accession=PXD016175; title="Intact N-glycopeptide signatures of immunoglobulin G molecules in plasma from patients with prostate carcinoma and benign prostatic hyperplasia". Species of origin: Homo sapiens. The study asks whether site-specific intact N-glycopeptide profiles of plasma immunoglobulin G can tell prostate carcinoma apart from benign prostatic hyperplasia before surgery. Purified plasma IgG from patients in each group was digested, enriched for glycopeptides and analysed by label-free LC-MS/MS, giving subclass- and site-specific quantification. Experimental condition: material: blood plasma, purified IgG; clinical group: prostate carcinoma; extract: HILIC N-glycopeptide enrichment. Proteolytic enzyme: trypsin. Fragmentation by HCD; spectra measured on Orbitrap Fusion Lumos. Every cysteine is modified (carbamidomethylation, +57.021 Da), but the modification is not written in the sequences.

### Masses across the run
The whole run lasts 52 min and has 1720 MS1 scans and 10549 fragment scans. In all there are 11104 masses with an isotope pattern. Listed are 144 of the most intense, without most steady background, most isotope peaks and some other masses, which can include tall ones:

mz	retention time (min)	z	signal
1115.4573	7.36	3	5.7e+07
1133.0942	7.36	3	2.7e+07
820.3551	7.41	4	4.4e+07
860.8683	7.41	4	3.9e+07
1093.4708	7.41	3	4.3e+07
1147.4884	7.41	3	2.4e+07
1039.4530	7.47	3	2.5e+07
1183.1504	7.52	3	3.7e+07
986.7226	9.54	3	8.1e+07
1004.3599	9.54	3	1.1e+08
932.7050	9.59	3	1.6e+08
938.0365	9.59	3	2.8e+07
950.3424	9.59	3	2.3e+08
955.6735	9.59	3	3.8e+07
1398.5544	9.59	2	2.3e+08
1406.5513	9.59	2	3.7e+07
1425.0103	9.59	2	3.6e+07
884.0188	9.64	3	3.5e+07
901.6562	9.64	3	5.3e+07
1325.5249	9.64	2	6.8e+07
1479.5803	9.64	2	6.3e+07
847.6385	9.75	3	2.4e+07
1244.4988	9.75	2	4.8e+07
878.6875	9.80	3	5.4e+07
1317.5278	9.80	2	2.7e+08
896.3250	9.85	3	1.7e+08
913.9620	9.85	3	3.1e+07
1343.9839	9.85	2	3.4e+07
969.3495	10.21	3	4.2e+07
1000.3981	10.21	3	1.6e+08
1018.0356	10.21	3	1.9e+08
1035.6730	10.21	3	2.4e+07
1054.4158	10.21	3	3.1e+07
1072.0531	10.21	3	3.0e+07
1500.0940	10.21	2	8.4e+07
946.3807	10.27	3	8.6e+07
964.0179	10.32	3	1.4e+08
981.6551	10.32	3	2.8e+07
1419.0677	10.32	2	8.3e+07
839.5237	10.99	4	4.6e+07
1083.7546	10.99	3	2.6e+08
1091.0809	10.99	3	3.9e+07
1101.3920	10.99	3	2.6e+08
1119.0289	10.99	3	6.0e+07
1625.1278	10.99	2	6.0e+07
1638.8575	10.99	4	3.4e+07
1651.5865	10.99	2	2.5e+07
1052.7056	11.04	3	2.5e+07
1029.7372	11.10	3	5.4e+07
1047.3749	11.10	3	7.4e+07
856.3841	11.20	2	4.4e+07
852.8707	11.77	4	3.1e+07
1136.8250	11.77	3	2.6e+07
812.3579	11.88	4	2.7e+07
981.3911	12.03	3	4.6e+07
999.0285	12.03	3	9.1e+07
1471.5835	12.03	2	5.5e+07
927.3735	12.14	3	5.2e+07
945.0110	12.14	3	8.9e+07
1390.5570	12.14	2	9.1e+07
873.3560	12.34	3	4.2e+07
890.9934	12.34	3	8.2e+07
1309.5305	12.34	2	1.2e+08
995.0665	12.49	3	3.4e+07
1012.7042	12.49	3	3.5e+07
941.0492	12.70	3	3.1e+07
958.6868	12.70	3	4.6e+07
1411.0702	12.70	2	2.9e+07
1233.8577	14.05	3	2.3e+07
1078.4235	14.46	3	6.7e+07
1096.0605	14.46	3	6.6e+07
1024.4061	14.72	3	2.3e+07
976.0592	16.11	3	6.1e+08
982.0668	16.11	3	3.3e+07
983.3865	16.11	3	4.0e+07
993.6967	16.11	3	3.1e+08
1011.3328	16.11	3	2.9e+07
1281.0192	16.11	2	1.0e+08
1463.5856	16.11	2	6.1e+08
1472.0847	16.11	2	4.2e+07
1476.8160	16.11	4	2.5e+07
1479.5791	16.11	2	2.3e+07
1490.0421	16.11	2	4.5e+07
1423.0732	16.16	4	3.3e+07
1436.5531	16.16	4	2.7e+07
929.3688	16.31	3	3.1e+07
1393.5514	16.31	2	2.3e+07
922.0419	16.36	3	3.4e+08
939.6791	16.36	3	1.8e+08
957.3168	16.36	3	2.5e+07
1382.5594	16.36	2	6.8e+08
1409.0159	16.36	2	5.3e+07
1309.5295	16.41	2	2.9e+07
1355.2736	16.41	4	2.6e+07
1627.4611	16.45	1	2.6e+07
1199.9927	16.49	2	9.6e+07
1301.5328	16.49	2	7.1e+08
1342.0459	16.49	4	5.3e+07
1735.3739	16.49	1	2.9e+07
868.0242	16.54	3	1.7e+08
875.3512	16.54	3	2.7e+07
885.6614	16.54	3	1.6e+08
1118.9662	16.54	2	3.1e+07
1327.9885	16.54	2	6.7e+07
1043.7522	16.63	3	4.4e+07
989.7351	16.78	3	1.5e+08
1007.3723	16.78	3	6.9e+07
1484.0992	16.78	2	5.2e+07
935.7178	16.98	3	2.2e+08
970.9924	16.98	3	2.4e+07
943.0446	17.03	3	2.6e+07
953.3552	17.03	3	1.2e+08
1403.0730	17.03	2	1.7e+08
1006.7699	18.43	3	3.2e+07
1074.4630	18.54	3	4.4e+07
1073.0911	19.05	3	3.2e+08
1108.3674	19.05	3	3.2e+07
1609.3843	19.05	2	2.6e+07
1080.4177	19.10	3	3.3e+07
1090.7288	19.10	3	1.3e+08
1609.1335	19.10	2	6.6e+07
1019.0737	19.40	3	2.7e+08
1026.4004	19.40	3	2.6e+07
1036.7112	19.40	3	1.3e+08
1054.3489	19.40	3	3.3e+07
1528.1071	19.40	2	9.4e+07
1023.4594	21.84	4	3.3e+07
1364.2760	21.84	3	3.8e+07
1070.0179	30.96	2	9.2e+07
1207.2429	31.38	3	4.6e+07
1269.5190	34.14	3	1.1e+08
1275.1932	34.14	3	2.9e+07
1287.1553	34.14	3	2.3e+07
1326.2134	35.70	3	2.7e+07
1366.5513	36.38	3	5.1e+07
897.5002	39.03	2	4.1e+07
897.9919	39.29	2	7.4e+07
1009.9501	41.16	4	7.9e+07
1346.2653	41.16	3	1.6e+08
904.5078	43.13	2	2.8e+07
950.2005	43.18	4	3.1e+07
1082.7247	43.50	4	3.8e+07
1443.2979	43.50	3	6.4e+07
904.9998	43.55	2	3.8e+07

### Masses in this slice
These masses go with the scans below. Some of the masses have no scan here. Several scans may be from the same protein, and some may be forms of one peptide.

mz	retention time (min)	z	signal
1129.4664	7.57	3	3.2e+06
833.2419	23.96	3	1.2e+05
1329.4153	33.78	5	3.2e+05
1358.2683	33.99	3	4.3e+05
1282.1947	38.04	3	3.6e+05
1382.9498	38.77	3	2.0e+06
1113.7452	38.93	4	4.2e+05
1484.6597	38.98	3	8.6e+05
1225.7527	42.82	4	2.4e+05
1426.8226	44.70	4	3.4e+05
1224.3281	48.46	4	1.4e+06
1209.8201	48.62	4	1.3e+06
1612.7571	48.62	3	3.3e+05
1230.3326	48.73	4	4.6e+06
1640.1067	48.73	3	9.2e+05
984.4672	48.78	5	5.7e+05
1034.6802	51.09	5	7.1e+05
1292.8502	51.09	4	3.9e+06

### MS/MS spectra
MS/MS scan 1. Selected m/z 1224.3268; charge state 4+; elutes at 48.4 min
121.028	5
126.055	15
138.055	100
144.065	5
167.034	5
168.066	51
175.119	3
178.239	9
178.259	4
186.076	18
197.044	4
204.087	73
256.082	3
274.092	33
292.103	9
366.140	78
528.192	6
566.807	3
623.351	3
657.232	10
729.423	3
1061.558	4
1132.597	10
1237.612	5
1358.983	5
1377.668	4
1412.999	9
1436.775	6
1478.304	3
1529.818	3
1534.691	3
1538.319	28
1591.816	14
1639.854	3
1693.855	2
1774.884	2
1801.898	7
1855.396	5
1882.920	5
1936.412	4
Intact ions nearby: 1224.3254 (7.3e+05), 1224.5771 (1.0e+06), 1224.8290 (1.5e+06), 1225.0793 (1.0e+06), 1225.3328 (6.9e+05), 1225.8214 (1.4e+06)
Call: unknown

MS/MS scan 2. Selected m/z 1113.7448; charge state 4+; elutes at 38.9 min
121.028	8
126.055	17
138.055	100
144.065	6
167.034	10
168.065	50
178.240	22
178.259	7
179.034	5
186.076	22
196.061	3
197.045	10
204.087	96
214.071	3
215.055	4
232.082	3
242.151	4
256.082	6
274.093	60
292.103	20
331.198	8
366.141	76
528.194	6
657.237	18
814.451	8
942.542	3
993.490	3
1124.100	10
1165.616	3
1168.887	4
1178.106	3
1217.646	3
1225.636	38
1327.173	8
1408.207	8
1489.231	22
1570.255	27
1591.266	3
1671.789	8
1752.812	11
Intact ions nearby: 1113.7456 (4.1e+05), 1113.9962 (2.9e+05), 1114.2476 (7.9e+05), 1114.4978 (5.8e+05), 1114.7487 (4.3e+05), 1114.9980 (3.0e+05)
Call: LQAPLN(HexNAc4Hex5NeuAc2)YTEFQKPICLPSK [fairly confident, 90%]
Ion assignments: 331.198 (y3); 814.451 (y7); 942.542 (y8); 242.151 (b2); 138.055 (oxonium HexNAc fragment); 144.065 (oxonium HexNAc fragment); 168.065 (oxonium HexNAc-2H2O); 186.076 (oxonium HexNAc-H2O); 204.087 (oxonium HexNAc); 274.093 (oxonium NeuAc-H2O); 292.103 (oxonium NeuAc); 366.141 (oxonium HexHexNAc); 528.194 (oxonium Hex2HexNAc); 657.237 (oxonium HexHexNAcNeuAc); 1124.100 (Y0++); 1225.636 (Y1++); 1327.173 (Y2++); 1408.207 (Y3++); 1489.231 (Y4++); 1570.255 (Y5++)

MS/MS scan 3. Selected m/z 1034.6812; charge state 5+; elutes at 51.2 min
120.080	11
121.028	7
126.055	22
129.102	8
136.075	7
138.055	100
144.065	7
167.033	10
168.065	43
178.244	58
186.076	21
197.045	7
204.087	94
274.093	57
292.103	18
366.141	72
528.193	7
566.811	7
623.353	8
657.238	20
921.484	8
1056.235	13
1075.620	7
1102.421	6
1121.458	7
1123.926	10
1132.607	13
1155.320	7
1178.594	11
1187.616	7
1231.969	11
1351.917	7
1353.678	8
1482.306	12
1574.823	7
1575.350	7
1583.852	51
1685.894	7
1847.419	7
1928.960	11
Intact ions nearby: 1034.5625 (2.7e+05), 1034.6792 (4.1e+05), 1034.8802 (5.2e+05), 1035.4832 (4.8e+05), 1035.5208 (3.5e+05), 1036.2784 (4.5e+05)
Call: no peptide assigned

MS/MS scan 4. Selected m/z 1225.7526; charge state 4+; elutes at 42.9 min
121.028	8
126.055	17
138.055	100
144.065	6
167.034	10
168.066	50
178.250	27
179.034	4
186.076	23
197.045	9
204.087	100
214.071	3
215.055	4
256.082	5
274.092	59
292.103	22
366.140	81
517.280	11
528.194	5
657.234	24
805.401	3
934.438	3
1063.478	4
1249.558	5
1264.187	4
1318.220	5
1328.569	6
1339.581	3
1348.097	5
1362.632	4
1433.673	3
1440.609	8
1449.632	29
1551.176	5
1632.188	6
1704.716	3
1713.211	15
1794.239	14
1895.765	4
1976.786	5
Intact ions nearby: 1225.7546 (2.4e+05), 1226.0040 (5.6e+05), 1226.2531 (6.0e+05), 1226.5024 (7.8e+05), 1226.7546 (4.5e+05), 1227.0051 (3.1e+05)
Call: ELPGVCN(HexNAc4Hex5NeuAc2)ETMMALWEECKPCLK [fairly confident, 90%]
Ion assignments: 517.280 (y4); 805.401 (y6); 934.438 (y7); 1063.478 (y8); 1249.558 (y9); 1362.632 (y10); 1433.673 (y11); 138.055 (oxonium HexNAc fragment); 144.065 (oxonium HexNAc fragment); 168.066 (oxonium HexNAc-2H2O); 186.076 (oxonium HexNAc-H2O); 204.087 (oxonium HexNAc); 274.092 (oxonium NeuAc-H2O); 292.103 (oxonium NeuAc); 366.140 (oxonium HexHexNAc); 657.234 (oxonium HexHexNAcNeuAc); 1348.097 (Y0++); 1449.632 (Y1++); 1551.176 (Y2++); 1632.188 (Y3++); 1713.211 (Y4++); 1794.239 (Y5++)

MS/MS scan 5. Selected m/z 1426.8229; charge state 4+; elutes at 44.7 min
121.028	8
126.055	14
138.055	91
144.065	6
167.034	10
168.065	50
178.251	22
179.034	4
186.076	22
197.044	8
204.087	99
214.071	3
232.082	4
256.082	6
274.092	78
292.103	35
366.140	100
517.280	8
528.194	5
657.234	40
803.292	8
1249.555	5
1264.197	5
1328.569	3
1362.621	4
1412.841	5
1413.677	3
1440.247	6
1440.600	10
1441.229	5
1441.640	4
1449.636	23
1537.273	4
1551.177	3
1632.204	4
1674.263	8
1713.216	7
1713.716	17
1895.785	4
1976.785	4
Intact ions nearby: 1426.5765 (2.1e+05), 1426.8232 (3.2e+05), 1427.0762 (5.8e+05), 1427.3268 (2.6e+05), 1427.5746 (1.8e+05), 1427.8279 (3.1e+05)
Call: no reliable match

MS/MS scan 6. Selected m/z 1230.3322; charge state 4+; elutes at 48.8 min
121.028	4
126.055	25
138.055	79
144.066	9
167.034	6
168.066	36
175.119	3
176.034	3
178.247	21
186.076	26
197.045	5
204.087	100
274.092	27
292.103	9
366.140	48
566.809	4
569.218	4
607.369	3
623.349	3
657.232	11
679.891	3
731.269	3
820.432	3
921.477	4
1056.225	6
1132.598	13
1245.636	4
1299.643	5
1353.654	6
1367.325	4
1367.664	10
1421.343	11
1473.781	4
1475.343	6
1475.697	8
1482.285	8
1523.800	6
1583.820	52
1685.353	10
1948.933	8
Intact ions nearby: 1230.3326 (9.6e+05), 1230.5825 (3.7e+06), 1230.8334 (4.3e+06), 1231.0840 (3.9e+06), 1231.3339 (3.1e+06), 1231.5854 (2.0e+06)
Call: LSLHRPALEDLLLGSEAN(HexNAc5Hex4NeuAc1)LTCTLTGLR [fairly confident, 90%]
Ion assignments: 175.119 (y1); 820.432 (y7); 921.477 (y8); 607.369 (b5); 1132.598 (b10); 566.809 (b10++); 623.349 (b11++); 679.891 (b12++); 1475.697 (y14-NH3); 138.055 (oxonium HexNAc fragment); 144.066 (oxonium HexNAc fragment); 168.066 (oxonium HexNAc-2H2O); 186.076 (oxonium HexNAc-H2O); 204.087 (oxonium HexNAc); 274.092 (oxonium NeuAc-H2O); 292.103 (oxonium NeuAc); 366.140 (oxonium HexHexNAc); 657.232 (oxonium HexHexNAcNeuAc); 1056.225 (Y1+++); 1482.285 (Y0++); 1583.820 (Y1++)

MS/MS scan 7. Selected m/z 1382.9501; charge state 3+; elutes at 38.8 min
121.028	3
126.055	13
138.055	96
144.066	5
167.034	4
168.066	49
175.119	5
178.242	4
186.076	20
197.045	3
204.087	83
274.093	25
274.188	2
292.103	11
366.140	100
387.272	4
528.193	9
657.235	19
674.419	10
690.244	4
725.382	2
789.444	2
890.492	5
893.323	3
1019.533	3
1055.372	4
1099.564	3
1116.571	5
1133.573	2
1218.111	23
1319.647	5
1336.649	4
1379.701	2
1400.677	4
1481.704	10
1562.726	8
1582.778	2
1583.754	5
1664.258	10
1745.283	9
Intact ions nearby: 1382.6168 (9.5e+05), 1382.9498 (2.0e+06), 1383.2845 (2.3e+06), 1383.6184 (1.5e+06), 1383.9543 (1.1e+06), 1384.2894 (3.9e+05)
Call: LDAPTNLQFVN(HexNAc4Hex5NeuAc1)ETDSTVLVR selected as M+1 [fairly confident, 90%]
Ion assignments: 175.119 (y1); 274.188 (y2); 387.272 (y3); 674.419 (y6); 789.444 (y7); 890.492 (y8); 1019.533 (y9); 1133.573 (y10); 1379.701 (y12); 725.382 (b7); 1099.564 (b10); 1116.571 (y10-NH3); 138.055 (oxonium HexNAc fragment); 144.066 (oxonium HexNAc fragment); 168.066 (oxonium HexNAc-2H2O); 186.076 (oxonium HexNAc-H2O); 204.087 (oxonium HexNAc); 274.093 (oxonium NeuAc-H2O); 292.103 (oxonium NeuAc); 366.140 (oxonium HexHexNAc); 528.193 (oxonium Hex2HexNAc); 657.235 (oxonium HexHexNAcNeuAc); 1218.111 (Y1++); 1319.647 (Y2++); 1400.677 (Y3++); 1481.704 (Y4++); 1562.726 (Y5++)

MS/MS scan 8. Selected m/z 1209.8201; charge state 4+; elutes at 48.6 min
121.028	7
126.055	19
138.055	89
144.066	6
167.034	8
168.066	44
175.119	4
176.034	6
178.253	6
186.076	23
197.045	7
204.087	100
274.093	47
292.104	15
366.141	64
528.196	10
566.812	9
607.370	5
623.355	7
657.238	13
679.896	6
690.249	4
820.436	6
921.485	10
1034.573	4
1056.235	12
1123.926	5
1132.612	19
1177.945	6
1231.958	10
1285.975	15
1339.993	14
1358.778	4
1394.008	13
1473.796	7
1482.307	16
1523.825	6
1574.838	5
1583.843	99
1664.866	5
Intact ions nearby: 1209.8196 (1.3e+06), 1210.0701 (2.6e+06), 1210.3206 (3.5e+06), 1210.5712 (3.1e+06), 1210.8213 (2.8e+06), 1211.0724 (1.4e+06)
Call: LSLHRPALEDLLLGSEAN(HexNAc3Hex6NeuAc1)LTCTLTGLR [fairly confident, 90%]
Ion assignments: 175.119 (y1); 820.436 (y7); 921.485 (y8); 1034.573 (y9); 607.370 (b5); 1132.612 (b10); 566.812 (b10++); 623.355 (b11++); 1358.778 (b12); 679.896 (b12++); 138.055 (oxonium HexNAc fragment); 144.066 (oxonium HexNAc fragment); 168.066 (oxonium HexNAc-2H2O); 186.076 (oxonium HexNAc-H2O); 204.087 (oxonium HexNAc); 274.093 (oxonium NeuAc-H2O); 292.104 (oxonium NeuAc); 366.141 (oxonium HexHexNAc); 528.196 (oxonium Hex2HexNAc); 657.238 (oxonium HexHexNAcNeuAc); 1056.235 (Y1+++); 1123.926 (Y2+++); 1177.945 (Y3+++); 1231.958 (Y4+++); 1285.975 (Y5+++); 1482.307 (Y0++); 1583.843 (Y1++)

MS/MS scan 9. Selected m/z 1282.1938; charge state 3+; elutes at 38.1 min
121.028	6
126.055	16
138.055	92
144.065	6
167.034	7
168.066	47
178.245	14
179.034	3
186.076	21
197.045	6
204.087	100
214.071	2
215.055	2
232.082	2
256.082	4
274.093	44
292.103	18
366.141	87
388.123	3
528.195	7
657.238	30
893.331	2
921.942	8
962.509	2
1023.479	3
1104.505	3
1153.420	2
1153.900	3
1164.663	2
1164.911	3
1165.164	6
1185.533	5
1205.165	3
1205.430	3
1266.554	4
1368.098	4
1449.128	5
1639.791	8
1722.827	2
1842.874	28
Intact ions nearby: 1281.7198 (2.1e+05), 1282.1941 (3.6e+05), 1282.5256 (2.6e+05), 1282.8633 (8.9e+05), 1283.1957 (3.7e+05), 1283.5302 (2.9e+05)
Call: unidentified

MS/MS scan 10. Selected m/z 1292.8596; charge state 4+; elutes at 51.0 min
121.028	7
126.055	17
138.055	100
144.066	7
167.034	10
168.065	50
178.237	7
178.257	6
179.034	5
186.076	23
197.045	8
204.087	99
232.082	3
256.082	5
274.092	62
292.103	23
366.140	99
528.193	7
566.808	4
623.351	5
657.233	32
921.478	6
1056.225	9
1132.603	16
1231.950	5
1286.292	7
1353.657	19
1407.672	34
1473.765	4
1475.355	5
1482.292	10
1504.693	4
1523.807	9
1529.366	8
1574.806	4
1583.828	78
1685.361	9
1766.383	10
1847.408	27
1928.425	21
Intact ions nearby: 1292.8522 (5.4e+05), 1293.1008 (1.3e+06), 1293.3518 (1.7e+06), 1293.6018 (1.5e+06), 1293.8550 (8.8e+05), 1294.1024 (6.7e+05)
Call: no peptide assigned

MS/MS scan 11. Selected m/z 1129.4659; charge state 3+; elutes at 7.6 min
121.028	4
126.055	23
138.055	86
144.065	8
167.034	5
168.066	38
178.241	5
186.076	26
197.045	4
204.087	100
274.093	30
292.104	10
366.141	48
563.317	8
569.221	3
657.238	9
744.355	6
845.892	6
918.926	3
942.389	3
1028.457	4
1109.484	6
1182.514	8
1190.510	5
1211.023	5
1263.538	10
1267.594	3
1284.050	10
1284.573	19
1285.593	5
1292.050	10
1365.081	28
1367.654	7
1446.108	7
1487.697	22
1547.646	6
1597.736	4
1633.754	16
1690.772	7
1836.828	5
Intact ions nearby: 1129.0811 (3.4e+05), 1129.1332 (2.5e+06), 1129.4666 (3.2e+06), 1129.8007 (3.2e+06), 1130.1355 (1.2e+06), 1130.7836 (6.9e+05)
Call: not identified

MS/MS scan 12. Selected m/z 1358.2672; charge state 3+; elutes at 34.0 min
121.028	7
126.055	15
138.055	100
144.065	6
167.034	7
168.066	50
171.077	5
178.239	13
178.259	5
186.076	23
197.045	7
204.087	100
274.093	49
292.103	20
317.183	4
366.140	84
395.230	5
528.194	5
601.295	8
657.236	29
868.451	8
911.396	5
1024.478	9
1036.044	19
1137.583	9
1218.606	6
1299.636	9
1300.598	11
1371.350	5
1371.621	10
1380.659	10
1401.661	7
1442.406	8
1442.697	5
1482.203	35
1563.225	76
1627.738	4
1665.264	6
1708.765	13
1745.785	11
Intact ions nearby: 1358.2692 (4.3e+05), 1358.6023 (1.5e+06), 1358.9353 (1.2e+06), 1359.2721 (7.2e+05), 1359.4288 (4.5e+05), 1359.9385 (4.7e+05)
Call: unknown

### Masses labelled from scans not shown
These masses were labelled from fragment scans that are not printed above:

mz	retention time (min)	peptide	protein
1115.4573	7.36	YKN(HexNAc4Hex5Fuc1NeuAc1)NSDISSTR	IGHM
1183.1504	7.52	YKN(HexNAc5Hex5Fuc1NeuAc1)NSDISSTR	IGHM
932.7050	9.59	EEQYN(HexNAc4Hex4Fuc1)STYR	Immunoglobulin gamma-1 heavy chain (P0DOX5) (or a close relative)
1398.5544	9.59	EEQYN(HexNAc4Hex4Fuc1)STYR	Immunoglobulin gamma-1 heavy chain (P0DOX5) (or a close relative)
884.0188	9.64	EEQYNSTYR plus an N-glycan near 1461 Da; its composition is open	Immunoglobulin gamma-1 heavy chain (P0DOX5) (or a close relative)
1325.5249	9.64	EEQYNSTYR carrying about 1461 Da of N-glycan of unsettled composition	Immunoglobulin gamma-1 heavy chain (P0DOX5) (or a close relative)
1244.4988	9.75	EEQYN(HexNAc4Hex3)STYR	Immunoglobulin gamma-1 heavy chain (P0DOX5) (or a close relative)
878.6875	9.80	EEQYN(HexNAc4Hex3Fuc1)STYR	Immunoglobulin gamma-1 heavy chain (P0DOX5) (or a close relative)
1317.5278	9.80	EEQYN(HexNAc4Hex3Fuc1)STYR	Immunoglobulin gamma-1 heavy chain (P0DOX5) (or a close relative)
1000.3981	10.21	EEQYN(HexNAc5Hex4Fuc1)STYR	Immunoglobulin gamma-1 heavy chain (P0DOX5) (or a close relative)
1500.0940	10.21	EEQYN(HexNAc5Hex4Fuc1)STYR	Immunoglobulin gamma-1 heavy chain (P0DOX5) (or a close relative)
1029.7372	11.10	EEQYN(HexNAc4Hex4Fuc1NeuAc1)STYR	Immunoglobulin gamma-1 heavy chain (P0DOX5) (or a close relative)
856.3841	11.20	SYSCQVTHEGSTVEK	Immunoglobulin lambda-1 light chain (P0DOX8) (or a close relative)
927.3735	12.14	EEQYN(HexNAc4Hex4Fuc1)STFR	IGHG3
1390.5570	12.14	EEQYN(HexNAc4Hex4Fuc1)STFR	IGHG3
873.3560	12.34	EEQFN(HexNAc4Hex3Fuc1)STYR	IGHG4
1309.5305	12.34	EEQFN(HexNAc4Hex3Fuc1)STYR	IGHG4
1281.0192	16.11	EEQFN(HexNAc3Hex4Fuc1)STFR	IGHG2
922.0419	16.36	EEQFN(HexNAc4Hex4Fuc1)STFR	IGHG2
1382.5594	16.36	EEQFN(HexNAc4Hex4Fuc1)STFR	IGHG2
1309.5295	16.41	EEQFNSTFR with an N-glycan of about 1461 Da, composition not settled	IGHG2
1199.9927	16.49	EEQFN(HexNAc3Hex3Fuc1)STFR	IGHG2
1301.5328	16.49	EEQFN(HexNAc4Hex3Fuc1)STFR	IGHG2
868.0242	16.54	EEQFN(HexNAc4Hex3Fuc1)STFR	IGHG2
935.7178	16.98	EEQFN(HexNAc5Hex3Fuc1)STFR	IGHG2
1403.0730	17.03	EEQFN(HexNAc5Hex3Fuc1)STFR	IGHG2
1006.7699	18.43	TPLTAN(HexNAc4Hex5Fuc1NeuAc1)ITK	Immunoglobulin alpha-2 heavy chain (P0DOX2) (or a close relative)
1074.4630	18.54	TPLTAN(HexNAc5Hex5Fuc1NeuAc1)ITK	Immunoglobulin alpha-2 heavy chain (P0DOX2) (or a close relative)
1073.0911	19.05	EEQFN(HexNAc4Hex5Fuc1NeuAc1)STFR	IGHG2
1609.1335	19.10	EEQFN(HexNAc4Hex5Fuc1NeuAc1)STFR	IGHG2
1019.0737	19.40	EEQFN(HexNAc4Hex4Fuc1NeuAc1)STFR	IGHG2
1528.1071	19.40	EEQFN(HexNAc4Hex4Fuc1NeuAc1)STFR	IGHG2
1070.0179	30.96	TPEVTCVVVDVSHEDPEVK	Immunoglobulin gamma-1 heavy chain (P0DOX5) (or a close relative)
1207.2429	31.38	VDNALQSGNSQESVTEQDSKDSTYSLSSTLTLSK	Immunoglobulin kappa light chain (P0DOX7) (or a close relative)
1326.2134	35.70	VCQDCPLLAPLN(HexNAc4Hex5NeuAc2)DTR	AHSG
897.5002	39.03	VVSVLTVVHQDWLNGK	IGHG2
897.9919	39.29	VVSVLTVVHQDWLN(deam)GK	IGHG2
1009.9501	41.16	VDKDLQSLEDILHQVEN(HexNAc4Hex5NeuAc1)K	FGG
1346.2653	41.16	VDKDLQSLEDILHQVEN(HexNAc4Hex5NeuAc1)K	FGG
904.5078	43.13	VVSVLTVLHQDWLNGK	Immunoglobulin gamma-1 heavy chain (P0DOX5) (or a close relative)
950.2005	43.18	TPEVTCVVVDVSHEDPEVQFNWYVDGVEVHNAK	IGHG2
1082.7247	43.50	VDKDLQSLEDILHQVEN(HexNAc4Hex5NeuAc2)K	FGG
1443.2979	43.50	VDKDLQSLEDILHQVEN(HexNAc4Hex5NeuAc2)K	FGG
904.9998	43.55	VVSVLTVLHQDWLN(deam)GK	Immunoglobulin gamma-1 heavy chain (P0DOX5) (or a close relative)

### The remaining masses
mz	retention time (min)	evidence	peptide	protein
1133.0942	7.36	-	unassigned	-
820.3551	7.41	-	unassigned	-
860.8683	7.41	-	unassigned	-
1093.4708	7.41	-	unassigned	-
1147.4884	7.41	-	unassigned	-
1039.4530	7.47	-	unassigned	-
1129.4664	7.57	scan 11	unassigned	-
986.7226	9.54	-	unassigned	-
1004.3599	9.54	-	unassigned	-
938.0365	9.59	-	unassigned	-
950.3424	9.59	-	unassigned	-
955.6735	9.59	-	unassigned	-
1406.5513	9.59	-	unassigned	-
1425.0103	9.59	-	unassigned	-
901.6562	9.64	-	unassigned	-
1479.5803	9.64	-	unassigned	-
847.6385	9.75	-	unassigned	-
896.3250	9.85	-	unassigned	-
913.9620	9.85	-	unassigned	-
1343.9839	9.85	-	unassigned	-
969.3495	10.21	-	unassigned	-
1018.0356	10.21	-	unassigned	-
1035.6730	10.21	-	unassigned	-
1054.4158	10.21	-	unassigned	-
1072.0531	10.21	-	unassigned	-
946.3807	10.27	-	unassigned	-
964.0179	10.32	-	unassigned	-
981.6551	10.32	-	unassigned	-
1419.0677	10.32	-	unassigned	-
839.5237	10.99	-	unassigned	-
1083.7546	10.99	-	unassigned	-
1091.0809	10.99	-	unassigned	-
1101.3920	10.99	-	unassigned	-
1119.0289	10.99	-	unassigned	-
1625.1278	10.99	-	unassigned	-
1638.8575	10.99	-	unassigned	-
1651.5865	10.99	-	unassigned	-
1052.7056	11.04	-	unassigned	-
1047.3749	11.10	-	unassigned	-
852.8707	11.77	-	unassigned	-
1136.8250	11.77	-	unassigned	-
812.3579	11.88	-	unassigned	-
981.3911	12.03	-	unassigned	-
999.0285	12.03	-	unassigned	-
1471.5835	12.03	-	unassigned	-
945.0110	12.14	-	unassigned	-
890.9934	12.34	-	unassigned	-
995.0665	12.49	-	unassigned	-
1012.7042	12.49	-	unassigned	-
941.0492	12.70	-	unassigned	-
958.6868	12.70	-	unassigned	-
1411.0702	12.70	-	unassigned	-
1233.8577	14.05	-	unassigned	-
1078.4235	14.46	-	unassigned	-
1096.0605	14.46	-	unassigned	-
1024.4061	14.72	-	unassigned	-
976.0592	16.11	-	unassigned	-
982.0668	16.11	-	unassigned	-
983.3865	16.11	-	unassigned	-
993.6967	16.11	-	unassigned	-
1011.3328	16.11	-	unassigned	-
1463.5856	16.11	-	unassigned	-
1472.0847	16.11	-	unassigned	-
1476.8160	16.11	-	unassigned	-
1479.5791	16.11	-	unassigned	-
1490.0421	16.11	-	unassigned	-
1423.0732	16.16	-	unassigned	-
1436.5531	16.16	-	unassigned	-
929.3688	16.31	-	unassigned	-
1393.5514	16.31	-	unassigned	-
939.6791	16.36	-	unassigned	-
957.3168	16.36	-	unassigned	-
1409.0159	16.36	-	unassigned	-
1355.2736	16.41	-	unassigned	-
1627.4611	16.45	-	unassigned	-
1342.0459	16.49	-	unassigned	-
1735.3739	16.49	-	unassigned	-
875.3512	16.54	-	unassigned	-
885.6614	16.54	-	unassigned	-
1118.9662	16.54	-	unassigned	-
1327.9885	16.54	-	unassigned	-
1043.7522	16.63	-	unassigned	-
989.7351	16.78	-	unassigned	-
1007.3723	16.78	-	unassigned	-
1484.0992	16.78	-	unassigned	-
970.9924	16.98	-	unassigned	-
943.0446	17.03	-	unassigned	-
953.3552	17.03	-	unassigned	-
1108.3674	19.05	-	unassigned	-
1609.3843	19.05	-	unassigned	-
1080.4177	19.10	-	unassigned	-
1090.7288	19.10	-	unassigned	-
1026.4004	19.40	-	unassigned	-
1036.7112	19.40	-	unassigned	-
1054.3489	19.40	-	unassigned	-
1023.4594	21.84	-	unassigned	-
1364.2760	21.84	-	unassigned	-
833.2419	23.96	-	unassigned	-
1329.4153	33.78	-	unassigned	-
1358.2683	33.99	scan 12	unassigned	-
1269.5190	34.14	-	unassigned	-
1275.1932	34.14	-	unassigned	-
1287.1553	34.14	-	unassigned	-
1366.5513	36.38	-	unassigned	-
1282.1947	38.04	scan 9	unassigned	-
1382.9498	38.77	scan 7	LDAPTNLQFVN(HexNAc4Hex5NeuAc1)ETDSTVLVR selected as M+1	FN1
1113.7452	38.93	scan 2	LQAPLN(HexNAc4Hex5NeuAc2)YTEFQKPICLPSK	KLKB1
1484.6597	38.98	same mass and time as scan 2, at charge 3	LQAPLN(HexNAc4Hex5NeuAc2)YTEFQKPICLPSK	KLKB1
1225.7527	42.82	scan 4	ELPGVCN(HexNAc4Hex5NeuAc2)ETMMALWEECKPCLK	CLU
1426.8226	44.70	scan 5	unassigned	-
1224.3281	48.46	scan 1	unassigned	-
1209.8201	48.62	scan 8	LSLHRPALEDLLLGSEAN(HexNAc3Hex6NeuAc1)LTCTLTGLR	Immunoglobulin alpha-2 heavy chain (P0DOX2) (or a close relative)
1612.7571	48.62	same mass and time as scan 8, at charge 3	LSLHRPALEDLLLGSEAN(HexNAc3Hex6NeuAc1)LTCTLTGLR	Immunoglobulin alpha-2 heavy chain (P0DOX2) (or a close relative)
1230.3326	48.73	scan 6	LSLHRPALEDLLLGSEAN(HexNAc5Hex4NeuAc1)LTCTLTGLR	Immunoglobulin alpha-2 heavy chain (P0DOX2) (or a close relative)
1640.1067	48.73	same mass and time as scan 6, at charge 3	LSLHRPALEDLLLGSEAN(HexNAc5Hex4NeuAc1)LTCTLTGLR	Immunoglobulin alpha-2 heavy chain (P0DOX2) (or a close relative)
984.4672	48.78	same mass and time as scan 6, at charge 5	LSLHRPALEDLLLGSEAN(HexNAc5Hex4NeuAc1)LTCTLTGLR	Immunoglobulin alpha-2 heavy chain (P0DOX2) (or a close relative)
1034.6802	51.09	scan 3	unassigned	-
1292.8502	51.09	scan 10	unassigned	-